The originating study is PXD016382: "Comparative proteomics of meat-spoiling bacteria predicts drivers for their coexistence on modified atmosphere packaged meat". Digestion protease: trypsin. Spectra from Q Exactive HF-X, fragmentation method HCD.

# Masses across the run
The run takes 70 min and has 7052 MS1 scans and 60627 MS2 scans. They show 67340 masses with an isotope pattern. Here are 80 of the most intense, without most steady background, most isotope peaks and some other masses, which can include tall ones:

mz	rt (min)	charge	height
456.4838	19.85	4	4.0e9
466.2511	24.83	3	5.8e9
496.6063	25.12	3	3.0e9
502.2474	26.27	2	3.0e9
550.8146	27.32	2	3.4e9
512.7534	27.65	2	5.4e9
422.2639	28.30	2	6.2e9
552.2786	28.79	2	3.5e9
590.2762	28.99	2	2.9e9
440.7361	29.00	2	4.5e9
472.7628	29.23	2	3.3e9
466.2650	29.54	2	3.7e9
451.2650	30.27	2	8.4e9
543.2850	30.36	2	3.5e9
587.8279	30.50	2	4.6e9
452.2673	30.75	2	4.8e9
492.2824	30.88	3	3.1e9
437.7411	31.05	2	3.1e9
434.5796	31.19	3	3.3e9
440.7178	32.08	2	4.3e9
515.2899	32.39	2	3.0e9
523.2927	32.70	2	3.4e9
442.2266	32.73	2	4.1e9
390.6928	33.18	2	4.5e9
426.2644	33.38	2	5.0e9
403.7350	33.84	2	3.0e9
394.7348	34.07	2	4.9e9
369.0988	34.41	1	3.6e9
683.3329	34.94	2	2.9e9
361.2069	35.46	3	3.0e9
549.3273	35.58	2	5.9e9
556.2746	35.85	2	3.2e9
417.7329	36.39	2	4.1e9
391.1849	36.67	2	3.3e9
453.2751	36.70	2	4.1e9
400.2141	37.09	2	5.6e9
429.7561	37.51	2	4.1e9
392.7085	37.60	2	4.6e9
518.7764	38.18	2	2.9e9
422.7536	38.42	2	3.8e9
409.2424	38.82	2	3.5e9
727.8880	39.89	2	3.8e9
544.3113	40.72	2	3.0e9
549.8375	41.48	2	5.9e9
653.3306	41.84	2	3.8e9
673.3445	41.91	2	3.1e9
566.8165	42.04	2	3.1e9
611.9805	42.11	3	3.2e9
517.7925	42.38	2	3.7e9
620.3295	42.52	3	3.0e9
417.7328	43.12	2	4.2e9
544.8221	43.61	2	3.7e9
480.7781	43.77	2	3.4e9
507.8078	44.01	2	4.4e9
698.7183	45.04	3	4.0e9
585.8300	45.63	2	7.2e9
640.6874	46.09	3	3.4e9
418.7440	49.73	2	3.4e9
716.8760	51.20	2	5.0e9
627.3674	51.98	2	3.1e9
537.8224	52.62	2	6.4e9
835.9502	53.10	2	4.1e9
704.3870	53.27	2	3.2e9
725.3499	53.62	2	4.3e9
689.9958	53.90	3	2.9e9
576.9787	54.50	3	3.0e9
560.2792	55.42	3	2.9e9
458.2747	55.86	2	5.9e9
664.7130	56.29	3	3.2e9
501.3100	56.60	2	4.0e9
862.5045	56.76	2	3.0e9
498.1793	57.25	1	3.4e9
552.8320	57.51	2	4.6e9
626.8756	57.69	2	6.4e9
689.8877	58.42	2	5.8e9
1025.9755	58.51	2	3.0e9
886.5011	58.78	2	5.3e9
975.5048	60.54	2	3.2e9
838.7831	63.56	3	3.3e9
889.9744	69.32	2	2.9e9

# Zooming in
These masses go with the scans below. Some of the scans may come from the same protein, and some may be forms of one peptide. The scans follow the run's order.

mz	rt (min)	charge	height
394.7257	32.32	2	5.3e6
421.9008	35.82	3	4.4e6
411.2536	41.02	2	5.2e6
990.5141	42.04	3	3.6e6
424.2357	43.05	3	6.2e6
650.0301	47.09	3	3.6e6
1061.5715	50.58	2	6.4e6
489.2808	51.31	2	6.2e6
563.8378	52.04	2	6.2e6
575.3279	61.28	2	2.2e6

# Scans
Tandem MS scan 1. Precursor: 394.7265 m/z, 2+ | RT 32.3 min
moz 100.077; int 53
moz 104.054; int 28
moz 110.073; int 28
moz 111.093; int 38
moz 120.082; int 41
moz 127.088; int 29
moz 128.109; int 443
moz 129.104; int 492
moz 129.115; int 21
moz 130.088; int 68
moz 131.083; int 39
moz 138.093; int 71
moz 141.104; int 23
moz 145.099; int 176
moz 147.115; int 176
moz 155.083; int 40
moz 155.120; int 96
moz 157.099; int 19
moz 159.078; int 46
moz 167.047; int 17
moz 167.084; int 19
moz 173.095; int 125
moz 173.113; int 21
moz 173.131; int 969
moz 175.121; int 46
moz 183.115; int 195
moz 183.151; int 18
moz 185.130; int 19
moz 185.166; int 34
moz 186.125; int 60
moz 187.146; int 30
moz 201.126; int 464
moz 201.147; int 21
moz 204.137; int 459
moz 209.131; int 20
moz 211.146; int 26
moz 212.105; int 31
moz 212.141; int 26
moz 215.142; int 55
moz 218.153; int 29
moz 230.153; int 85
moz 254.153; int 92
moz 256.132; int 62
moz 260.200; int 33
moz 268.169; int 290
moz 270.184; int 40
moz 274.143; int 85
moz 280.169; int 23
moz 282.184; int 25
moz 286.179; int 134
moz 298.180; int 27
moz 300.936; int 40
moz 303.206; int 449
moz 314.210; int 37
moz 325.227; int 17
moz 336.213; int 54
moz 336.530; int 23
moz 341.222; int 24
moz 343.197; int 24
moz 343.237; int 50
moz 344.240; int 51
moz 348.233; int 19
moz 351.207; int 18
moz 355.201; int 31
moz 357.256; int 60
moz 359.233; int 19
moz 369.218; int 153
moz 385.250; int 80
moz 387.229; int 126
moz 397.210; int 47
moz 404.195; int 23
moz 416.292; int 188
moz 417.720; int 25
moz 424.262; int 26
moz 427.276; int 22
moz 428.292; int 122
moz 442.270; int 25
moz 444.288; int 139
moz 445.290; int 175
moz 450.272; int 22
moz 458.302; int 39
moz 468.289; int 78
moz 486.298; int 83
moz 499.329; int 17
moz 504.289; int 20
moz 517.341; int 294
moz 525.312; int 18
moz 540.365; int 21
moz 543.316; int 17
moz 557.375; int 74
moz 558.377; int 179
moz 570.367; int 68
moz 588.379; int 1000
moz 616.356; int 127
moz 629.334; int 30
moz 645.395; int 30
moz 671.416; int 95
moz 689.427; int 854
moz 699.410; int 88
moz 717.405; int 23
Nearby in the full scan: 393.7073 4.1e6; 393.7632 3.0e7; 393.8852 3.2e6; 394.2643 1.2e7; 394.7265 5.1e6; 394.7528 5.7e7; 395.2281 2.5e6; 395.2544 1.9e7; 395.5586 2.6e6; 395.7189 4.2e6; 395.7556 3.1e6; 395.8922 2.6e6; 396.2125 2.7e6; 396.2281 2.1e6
What each peak is: 147.115 = y(1) +K | 218.153 = y(2) +A | 428.292 = y(4) +PL | 280.169 = y(5)++ +M | 616.356 = y(6) +G | 717.405 = y(7) +T | 173.095 = b(2) +AT | 129.104 = y(1)-H2O | 130.088 = y(1)-NH3 | 201.126 = y(2)-NH3 | 314.210 = y(3)-NH3 | 155.083 = b(2)-H2O | 212.105 = b(3)-H2O | 145.099 = a(2) | 104.054 = M immonium
Call: ATGMPLAK
Confidence: probable
Protein: MerR family transcriptional regulator (C122C_0043, A0A9Q3SYU5)
Likely interfering peptide: VTATLVGK (2+, m/z 394.75): 204.137 = y(2) | 303.206 = y(3) | 416.292 = y(4) | 486.298 = b(5) | 517.341 = y(5) | 588.379 = y(6) | 689.427 = y(7)

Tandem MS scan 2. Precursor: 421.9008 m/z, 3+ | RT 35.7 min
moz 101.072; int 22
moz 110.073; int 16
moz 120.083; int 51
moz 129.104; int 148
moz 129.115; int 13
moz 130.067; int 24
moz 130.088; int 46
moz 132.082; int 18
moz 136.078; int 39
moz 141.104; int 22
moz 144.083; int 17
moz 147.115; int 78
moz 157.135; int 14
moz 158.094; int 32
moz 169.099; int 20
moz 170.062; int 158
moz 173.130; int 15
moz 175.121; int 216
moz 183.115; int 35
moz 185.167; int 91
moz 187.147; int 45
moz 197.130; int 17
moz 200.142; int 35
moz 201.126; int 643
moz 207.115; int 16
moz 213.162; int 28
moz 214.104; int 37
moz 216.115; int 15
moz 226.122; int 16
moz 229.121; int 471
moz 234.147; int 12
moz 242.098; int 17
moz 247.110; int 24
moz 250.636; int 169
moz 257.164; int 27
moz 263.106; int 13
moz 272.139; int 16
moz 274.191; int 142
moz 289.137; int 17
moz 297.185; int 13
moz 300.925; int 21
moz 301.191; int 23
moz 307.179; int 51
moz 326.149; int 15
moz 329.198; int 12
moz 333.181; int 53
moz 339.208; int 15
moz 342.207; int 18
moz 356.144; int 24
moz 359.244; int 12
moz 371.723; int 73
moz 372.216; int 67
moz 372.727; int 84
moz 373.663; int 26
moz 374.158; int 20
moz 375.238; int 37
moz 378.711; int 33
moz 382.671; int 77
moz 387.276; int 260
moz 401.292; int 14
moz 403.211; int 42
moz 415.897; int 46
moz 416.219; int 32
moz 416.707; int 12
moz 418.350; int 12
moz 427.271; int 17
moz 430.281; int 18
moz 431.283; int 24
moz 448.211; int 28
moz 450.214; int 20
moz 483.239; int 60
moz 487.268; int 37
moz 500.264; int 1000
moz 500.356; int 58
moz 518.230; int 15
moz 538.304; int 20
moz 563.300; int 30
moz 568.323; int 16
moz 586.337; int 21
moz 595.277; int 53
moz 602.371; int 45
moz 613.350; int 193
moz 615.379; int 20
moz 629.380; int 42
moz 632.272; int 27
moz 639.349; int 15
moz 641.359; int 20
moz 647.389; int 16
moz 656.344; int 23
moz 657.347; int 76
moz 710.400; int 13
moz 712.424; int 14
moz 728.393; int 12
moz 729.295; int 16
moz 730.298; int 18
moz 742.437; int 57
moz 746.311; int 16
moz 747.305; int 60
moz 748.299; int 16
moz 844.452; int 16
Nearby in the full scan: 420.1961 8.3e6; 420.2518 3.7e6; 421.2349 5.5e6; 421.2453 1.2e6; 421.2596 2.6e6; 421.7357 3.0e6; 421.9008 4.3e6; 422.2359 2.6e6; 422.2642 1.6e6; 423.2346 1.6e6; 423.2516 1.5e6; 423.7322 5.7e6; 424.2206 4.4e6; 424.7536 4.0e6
What each peak is: 175.121 = y(1) +R | 274.191 = y(2) +V | 387.276 = y(3) +L | 500.356 = y(4) +L | 615.379 = y(5) +D | 844.452 = y(7) +DN | 568.323 = y(9)++ +YK | 382.671 = b(6)++ | 158.094 = y(1)-NH3 | 257.164 = y(2)-NH3 | 518.230 = b(4)-NH3 | 632.272 = b(5)-NH3 | 746.311 = b(6)-H2O | 747.305 = b(6)-NH3 | 373.663 = b(6)-H2O++ | 374.158 = b(6)-NH3++ | 101.072 = a(1) | 415.897 = p-H2O+++ | 416.219 = p-NH3+++ | 129.115 = R immonium | 136.078 = Y immonium
Call: QYKDNDLLVR
Confidence: secure
Protein: DNA repair protein RecO (recO, A0AB35G118)
Likely interfering peptide: DLLPNNR (2+, m/z 421.24): 229.121 = b(2) | 342.207 = b(3) | 403.211 = y(3) | 500.264 = y(4) | 613.350 = y(5)

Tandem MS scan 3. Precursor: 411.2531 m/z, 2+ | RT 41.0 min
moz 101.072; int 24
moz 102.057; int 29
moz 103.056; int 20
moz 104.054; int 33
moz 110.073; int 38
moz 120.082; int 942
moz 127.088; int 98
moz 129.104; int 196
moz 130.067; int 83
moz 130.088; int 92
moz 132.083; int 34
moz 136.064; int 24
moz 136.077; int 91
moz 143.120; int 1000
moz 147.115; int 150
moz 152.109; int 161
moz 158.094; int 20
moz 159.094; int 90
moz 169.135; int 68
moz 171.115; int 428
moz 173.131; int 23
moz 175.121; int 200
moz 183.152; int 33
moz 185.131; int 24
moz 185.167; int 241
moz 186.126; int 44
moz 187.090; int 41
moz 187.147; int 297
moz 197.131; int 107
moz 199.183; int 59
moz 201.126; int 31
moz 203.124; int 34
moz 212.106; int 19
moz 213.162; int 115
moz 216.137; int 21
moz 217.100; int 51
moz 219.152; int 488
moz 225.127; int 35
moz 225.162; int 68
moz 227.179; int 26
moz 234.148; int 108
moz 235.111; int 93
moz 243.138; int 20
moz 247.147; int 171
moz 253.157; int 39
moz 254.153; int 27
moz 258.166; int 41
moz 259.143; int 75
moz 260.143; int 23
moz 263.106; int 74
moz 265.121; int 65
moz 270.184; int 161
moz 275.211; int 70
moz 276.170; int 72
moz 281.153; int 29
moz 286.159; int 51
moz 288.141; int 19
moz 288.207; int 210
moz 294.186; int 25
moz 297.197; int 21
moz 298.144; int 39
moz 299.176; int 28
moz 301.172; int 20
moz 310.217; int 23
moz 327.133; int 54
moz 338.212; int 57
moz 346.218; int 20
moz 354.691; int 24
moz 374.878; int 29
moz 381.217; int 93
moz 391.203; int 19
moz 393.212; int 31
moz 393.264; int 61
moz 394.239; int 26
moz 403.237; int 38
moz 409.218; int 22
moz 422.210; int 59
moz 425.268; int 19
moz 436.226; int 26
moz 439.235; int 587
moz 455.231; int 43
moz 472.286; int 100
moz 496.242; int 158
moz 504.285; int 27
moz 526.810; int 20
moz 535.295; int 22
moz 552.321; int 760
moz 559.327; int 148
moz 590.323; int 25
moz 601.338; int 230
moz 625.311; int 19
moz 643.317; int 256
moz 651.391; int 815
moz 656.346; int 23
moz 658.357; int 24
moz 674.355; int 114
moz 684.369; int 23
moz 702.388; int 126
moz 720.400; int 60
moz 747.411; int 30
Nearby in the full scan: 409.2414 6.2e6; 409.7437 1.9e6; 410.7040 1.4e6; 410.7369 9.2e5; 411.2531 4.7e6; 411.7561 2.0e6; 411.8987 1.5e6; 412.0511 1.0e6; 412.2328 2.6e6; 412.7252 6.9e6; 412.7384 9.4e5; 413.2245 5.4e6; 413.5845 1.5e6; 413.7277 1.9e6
What each peak is: 175.121 = y(1) +R | 276.170 = y(2) +T | 439.235 = y(3) +Y | 552.321 = y(4) +L | 651.391 = y(5) +V | 171.115 = b(2) +GI | 270.184 = b(3) +V | 158.094 = y(1)-NH3 | 259.143 = y(2)-NH3 | 422.210 = y(3)-NH3 | 535.295 = y(4)-NH3 | 143.120 = a(2) | 136.077 = Y immonium
Call: GIVLYTR
Confidence: secure
Protein: DNA repair protein RecO (recO, A0AB35G118)
Likely interfering peptide: VFVWTPNDKK (3+, m/z 411.90): 147.115 = y(1) | 247.147 = b(2) | 275.211 = y(2) | 346.218 = b(3) | 504.285 = y(4) | 601.338 = y(5) | 702.388 = y(6)

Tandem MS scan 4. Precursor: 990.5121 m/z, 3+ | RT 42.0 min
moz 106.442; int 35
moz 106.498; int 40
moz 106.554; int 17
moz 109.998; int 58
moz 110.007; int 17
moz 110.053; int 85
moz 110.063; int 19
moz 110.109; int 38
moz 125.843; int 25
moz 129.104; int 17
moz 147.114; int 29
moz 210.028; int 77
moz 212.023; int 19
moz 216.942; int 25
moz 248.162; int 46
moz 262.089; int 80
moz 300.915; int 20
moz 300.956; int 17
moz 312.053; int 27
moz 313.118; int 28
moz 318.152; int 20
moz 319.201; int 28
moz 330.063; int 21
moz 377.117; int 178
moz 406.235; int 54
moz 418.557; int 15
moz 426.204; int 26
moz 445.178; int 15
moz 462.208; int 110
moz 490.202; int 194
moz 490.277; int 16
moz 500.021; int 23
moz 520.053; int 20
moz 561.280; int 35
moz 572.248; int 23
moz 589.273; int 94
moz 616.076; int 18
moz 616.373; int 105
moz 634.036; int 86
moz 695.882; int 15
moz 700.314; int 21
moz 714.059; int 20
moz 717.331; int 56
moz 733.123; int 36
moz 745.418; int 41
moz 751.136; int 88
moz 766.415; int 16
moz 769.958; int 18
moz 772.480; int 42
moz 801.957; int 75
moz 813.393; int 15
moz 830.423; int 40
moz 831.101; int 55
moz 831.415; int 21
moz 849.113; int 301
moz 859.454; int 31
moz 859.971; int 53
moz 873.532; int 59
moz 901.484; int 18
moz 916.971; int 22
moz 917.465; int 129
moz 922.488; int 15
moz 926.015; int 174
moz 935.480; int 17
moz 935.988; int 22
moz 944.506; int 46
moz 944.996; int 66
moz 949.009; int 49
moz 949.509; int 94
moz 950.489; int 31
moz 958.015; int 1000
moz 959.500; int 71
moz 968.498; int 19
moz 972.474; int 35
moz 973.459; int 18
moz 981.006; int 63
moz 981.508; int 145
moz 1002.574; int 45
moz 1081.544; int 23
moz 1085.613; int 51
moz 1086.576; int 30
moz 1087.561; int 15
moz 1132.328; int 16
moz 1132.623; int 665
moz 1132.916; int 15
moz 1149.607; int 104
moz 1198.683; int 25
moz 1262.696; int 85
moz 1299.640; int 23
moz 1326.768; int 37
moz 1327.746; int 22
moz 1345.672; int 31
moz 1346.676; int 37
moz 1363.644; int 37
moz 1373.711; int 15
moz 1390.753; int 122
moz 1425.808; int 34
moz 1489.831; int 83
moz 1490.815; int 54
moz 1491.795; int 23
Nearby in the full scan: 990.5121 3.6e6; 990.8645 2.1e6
What each peak is: none
Call: unidentified

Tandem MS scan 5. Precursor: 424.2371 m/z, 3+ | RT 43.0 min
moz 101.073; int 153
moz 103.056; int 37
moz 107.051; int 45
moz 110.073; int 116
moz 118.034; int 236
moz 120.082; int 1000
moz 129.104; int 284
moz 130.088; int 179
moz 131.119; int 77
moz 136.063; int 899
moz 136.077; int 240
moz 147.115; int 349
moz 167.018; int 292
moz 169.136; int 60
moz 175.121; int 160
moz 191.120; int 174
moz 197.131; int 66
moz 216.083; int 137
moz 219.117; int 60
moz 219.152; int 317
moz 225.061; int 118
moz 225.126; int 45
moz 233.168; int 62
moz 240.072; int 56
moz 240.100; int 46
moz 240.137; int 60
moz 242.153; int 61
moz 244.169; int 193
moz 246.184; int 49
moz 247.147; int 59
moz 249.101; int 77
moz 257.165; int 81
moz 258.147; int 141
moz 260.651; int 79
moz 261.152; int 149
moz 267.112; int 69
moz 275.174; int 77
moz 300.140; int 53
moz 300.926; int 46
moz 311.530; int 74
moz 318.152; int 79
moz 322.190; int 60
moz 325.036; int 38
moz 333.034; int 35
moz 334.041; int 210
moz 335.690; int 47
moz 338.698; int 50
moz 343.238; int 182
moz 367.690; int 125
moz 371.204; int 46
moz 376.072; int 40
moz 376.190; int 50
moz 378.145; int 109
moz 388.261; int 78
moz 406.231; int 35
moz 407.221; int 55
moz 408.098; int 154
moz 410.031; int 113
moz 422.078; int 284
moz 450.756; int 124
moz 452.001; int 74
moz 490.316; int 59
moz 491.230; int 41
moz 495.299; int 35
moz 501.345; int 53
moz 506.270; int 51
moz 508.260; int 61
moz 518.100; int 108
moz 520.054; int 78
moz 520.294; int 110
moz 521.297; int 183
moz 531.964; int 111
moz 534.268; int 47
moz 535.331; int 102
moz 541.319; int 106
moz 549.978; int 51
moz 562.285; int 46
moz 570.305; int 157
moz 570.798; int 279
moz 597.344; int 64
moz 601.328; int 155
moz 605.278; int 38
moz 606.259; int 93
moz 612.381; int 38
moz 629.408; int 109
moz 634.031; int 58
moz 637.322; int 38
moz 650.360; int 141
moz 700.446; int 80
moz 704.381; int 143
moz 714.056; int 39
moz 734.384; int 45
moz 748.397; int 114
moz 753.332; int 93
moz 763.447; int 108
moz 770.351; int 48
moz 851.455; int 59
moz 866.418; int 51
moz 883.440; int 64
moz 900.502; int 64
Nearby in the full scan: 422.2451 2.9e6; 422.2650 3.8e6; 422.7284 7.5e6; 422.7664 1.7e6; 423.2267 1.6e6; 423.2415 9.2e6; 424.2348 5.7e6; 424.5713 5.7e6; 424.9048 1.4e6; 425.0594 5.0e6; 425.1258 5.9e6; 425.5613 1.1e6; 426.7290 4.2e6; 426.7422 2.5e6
What each peak is: 147.115 = y(1) +K | 275.174 = y(2) +Q | 388.261 = y(3) +L | 535.331 = y(4) +F | 650.360 = y(5) +D | 763.447 = y(6) +I | 900.502 = y(7) +H | 450.756 = y(7)++ | 242.153 = b(2) +IQ | 508.260 = b(4) +EH | 883.440 = b(7) +IDF | 129.104 = y(1)-H2O | 130.088 = y(1)-NH3 | 257.165 = y(2)-H2O | 258.147 = y(2)-NH3 | 506.270 = y(8)-H2O++ | 570.305 = y(9)-H2O++ | 570.798 = y(9)-NH3++ | 225.126 = b(2)-NH3 | 491.230 = b(4)-NH3 | 866.418 = b(7)-NH3 | 376.190 = int IDF | 101.073 = Q immonium | 110.073 = H immonium | 120.082 = F immonium
Call: IQEHIDFLQK
Confidence: secure
Protein: MerR family transcriptional regulator (C122C_0043, A0A9Q3SYU5)

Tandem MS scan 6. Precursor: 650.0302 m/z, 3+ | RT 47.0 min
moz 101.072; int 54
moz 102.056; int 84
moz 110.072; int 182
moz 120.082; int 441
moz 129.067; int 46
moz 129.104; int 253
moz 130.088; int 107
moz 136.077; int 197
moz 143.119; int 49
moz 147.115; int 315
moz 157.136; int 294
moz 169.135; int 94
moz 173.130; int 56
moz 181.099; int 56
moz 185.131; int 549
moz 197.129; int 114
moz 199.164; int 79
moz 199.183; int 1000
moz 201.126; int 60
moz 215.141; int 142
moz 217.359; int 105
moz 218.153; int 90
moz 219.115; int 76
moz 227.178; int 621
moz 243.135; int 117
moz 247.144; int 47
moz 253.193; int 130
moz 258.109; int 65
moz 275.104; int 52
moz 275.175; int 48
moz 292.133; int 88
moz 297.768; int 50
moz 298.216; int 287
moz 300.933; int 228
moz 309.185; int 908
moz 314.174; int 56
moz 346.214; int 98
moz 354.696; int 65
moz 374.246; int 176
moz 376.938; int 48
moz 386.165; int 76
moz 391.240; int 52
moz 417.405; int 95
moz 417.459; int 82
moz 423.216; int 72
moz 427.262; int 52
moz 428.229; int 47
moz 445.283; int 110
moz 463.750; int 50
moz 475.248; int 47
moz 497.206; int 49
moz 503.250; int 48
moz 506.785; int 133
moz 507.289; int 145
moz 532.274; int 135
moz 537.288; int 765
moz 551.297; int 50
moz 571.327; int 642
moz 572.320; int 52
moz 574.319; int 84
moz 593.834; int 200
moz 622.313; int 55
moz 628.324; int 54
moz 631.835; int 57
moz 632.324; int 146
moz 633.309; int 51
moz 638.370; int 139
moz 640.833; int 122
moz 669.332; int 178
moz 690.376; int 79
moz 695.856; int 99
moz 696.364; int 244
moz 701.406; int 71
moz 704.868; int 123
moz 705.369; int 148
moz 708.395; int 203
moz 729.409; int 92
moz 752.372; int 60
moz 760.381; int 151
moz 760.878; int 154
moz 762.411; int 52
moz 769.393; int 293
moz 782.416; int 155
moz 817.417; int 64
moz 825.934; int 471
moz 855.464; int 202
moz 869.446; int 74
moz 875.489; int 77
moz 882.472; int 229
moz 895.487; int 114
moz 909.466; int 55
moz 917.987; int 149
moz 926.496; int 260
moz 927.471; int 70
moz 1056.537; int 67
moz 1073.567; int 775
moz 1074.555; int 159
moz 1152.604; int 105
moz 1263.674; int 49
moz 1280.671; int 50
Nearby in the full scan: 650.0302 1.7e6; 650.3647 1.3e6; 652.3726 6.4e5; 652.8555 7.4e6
What each peak is: 147.115 = y(1) +K | 218.153 = y(2) +A | 346.214 = y(3) +Q | 475.248 = y(4) +E | 532.274 = y(5) +G | 669.332 = y(6) +H | 782.416 = y(7) +L | 895.487 = y(8) +I | 1152.604 = y(10) +EQ | 1280.671 = y(11) +Q | 640.833 = y(11)++ | 704.868 = y(12)++ +Q | 769.393 = y(13)++ +E | 825.934 = y(14)++ +L | 882.472 = y(15)++ +I | 917.987 = y(16)++ +A | 185.131 = b(2) +IA | 298.216 = b(3) +I | 129.104 = y(1)-H2O | 130.088 = y(1)-NH3 | 201.126 = y(2)-NH3 | 631.835 = y(11)-H2O++ | 632.324 = y(11)-NH3++ | 695.856 = y(12)-H2O++ | 696.364 = y(12)-NH3++ | 760.381 = y(13)-H2O++ | 760.878 = y(13)-NH3++ | 817.417 = y(14)-NH3++ | 909.466 = y(16)-NH3++ | 157.136 = a(2) | 101.072 = Q immonium | 102.056 = E immonium | 110.072 = H immonium | 705.369 = y(12)++ isotope
Call: IAILEQQEQILHGEQAK
Confidence: secure
Protein: MerR family transcriptional regulator (C122C_0043, A0A9Q3SYU5)

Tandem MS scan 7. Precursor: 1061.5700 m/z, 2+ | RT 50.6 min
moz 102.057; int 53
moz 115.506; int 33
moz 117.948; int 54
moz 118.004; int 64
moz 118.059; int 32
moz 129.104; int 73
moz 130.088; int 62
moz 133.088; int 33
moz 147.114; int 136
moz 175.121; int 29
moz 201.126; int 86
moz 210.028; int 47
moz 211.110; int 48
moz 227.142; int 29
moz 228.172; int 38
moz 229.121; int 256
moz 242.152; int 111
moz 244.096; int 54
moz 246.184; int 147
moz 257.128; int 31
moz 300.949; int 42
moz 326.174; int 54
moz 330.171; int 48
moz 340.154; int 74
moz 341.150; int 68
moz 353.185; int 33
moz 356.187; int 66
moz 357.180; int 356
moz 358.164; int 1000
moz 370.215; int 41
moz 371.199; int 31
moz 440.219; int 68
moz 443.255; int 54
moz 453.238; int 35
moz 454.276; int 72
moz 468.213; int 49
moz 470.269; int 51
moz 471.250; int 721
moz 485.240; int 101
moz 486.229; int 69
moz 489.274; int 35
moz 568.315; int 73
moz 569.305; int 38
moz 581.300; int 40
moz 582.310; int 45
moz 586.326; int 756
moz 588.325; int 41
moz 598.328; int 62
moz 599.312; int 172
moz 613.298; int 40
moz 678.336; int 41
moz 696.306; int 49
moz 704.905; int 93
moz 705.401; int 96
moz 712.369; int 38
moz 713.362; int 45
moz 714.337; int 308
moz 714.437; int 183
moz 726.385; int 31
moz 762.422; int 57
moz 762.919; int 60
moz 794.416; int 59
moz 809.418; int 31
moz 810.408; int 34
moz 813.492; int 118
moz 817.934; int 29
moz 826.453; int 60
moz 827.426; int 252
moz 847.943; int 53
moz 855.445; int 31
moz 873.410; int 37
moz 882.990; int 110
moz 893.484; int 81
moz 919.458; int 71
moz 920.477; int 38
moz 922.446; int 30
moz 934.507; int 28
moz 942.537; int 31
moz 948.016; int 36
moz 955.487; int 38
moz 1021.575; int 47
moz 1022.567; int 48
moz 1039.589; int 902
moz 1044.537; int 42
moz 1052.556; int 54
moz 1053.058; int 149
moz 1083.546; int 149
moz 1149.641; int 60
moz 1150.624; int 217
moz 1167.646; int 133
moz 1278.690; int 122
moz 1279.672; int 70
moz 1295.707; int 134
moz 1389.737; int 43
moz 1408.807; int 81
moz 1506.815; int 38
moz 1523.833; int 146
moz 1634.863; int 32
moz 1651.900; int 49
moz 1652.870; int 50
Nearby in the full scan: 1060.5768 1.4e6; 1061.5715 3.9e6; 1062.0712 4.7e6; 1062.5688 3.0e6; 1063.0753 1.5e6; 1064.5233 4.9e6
What each peak is: 147.114 = y(1) +K | 246.184 = y(2) +V | 1651.900 = y(13) | 826.453 = y(13)++ | 882.990 = y(14)++ +L | 229.121 = b(2) +DI | 358.164 = b(3) +E | 471.250 = b(4) +L | 827.426 = b(7) +IEN | 955.487 = b(8) +Q | 129.104 = y(1)-H2O | 130.088 = y(1)-NH3 | 228.172 = y(2)-H2O | 1278.690 = y(10)-NH3 | 1634.863 = y(13)-NH3 | 817.934 = y(13)-NH3++ | 211.110 = b(2)-H2O | 340.154 = b(3)-H2O | 453.238 = b(4)-H2O | 809.418 = b(7)-H2O | 201.126 = a(2) | 330.171 = a(3) | 443.255 = a(4) | 1053.058 = p-NH3++ | 357.180 = int IEN | 470.269 = int LIEN | 485.240 = int IENQ | 102.057 = E immonium
Call: DIELIENQEM[Oxidation]TIRFKVK
Confidence: probable
Protein: Isopeptide-forming domain-containing fimbrial protein (MX635_12380, A0AAW8RHR4, Carnobacterium divergens)

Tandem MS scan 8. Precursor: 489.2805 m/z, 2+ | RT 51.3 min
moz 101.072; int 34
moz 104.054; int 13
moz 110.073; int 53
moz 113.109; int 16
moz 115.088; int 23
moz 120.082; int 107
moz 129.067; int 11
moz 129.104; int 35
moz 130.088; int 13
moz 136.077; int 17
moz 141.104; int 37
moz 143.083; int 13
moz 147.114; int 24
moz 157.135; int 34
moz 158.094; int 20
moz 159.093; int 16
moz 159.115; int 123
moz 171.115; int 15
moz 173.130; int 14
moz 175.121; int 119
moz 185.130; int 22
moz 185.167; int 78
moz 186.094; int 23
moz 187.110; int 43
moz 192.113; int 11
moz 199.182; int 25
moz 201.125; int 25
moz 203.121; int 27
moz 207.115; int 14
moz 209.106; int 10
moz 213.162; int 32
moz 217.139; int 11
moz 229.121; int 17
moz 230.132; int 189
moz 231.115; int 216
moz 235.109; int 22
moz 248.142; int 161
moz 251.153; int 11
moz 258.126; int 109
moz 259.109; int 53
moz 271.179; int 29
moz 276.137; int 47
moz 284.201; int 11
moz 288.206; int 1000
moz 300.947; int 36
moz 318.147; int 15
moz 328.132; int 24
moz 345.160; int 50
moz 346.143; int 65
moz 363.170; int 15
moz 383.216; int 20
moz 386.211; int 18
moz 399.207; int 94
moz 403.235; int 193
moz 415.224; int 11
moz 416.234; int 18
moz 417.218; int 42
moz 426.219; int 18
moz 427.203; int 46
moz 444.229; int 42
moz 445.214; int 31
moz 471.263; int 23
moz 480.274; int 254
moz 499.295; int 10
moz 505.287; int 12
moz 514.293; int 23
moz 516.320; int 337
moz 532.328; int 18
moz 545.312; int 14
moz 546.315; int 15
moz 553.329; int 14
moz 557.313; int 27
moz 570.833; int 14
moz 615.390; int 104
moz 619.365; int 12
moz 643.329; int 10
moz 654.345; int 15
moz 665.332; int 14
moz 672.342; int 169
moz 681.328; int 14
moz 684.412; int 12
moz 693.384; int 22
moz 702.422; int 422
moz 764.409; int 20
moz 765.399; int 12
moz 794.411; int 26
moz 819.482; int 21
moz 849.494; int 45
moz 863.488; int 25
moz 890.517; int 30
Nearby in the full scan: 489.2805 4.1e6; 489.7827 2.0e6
What each peak is: 175.121 = y(1) +R | 288.206 = y(2) +L | 403.235 = y(3) +D | 516.320 = y(4) +I | 615.390 = y(5) +V | 702.422 = y(6) +S | 849.494 = y(7) +F | 276.137 = b(2) +QF | 363.170 = b(3) +S | 158.094 = y(1)-NH3 | 271.179 = y(2)-NH3 | 386.211 = y(3)-NH3 | 499.295 = y(4)-NH3 | 684.412 = y(6)-H2O | 258.126 = b(2)-H2O | 259.109 = b(2)-NH3 | 345.160 = b(3)-H2O | 346.143 = b(3)-NH3 | 444.229 = b(4)-H2O | 445.214 = b(4)-NH3 | 557.313 = b(5)-H2O | 672.342 = b(6)-H2O | 101.072 = a(1) | 248.142 = a(2) | 480.274 = p-H2O++ | 159.115 = int SV-CO | 185.167 = int VI-CO | 187.110 = int SV | 201.125 = int ID-CO | 207.115 = int FS-CO | 213.162 = int VI | 229.121 = int ID | 235.109 = int FS | 415.224 = int SVID | 120.082 = F immonium
Call: QFSVIDLR
Confidence: secure
Protein: DNA repair protein RecO (recO, A0AB35G118)
Likely interfering peptide: AALALHATVSPFIR (3+, m/z 489.63): 143.083 = b(2) | 532.328 = y(4) | 619.365 = y(5) | 819.482 = y(7) | 890.517 = y(8)

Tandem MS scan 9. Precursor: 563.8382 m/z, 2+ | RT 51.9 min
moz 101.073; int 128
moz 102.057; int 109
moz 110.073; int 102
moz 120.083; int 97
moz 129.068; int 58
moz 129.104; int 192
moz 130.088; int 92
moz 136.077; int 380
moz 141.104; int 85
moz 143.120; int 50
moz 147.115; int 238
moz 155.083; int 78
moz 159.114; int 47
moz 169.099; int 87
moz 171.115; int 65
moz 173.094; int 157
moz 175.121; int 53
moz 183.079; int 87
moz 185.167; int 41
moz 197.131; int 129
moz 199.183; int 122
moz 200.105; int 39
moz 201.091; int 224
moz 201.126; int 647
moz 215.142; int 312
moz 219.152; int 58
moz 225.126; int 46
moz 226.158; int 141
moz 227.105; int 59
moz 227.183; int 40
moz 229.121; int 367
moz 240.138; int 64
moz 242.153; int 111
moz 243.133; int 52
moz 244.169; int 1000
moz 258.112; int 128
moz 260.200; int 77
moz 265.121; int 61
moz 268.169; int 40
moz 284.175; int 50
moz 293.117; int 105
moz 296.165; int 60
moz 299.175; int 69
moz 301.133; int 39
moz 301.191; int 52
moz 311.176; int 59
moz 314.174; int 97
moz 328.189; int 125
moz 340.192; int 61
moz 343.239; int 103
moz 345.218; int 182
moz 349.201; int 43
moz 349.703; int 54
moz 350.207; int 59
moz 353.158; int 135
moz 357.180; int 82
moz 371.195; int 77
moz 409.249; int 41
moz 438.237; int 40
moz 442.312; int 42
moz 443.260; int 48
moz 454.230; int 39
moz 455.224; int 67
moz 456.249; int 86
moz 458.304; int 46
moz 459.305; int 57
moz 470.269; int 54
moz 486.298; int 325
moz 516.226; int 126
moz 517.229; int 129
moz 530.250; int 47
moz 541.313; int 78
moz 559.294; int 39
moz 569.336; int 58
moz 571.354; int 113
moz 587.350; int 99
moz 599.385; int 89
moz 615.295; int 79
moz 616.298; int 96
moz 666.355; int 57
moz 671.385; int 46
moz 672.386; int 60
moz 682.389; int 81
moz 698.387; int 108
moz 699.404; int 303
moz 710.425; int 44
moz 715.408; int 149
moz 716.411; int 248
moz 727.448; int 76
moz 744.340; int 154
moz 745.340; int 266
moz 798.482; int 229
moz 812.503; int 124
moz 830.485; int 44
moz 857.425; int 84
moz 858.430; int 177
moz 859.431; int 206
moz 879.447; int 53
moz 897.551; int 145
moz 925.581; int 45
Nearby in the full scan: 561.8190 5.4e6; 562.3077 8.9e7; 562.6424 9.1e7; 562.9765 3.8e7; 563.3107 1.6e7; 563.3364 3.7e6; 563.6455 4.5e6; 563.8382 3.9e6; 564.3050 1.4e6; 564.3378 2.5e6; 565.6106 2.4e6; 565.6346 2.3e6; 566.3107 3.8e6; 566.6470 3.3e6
What each peak is: none
Call: no peptide assigned

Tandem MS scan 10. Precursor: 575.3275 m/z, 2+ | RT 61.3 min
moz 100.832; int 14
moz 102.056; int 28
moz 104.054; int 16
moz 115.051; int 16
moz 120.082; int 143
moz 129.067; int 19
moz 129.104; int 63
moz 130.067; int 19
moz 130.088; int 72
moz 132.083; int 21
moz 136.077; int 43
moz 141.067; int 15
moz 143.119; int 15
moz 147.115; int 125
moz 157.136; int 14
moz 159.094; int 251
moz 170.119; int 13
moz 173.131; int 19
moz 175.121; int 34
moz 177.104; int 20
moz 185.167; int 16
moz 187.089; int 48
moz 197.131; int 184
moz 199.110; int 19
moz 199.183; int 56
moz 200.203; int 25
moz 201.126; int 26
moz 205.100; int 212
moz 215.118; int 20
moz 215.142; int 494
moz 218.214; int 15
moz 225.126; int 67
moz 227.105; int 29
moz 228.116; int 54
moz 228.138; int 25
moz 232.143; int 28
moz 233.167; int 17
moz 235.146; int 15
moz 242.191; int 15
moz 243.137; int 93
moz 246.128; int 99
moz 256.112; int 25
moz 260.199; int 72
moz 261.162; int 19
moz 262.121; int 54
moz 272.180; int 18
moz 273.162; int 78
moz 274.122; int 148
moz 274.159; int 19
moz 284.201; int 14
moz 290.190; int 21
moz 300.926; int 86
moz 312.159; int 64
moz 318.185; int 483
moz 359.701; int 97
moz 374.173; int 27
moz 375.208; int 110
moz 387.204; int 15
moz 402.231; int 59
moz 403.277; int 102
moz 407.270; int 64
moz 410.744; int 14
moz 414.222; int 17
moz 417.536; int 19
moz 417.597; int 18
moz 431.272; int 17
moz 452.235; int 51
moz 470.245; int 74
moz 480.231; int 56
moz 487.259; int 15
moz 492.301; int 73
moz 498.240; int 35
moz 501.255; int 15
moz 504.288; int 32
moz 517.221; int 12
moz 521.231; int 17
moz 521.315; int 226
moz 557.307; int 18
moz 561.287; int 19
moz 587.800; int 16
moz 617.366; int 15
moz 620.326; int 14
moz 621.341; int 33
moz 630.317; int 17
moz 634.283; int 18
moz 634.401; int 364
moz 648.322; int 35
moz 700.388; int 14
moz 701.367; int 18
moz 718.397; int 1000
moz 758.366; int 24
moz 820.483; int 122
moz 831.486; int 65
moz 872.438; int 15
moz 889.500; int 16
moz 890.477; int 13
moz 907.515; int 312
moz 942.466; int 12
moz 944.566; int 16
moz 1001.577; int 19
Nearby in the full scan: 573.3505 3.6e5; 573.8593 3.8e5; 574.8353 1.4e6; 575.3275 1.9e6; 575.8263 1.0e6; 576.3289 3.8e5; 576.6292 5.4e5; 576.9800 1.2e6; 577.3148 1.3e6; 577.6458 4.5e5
What each peak is: 147.115 = y(1) +K | 260.199 = y(2) +I | 407.270 = y(3) +F | 521.315 = y(4) +N | 261.162 = y(4)++ | 634.401 = y(5) +I | 820.483 = y(6) +W | 410.744 = y(6)++ | 907.515 = y(7) +S | 243.137 = b(2) +EL | 129.104 = y(1)-H2O | 130.088 = y(1)-NH3 | 242.191 = y(2)-H2O | 504.288 = y(4)-NH3 | 402.231 = y(6)-NH3++ | 889.500 = y(7)-H2O | 225.126 = b(2)-H2O | 312.159 = b(3)-H2O | 498.240 = b(4)-H2O | 872.438 = b(7)-H2O | 102.056 = a(1) | 215.142 = a(2) | 375.208 = int INF | 387.204 = int LSW | 414.222 = int WIN | 501.255 = int SWIN | 561.287 = int WINF | 120.082 = F immonium | 159.094 = W immonium
Call: ELSWINFIK
Confidence: secure
Protein: MerR family transcriptional regulator (C122C_0043, A0A9Q3SYU5)

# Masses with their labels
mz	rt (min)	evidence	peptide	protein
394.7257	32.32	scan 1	ATGMPLAK	MerR family transcriptional regulator (A0A9Q3SYU5)
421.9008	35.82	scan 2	QYKDNDLLVR	recO
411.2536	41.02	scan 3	GIVLYTR	recO
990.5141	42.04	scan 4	unassigned	-
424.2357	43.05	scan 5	IQEHIDFLQK	MerR family transcriptional regulator (A0A9Q3SYU5)
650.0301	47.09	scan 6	IAILEQQEQILHGEQAK	MerR family transcriptional regulator (A0A9Q3SYU5)
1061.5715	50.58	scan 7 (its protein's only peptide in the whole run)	DIELIENQEM[Oxidation]TIRFKVK	Isopeptide-forming domain-containing fimbrial protein (A0AAW8RHR4) (rests on one peptide)
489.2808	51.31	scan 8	QFSVIDLR	recO
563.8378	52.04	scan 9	unassigned	-
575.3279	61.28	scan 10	ELSWINFIK	MerR family transcriptional regulator (A0A9Q3SYU5)

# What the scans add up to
- Scans 1, 5, 6 and 10: 4 peptides of MerR family transcriptional regulator (C122C_0043, A0A9Q3SYU5). These scans cover residues 46-54, 58-65 and 84-110 of its 126 residues.
- Scans 2, 3 and 8: 3 peptides of DNA repair protein RecO (recO, A0AB35G118). These scans cover residues 6-22 and 198-205 of its 263 residues.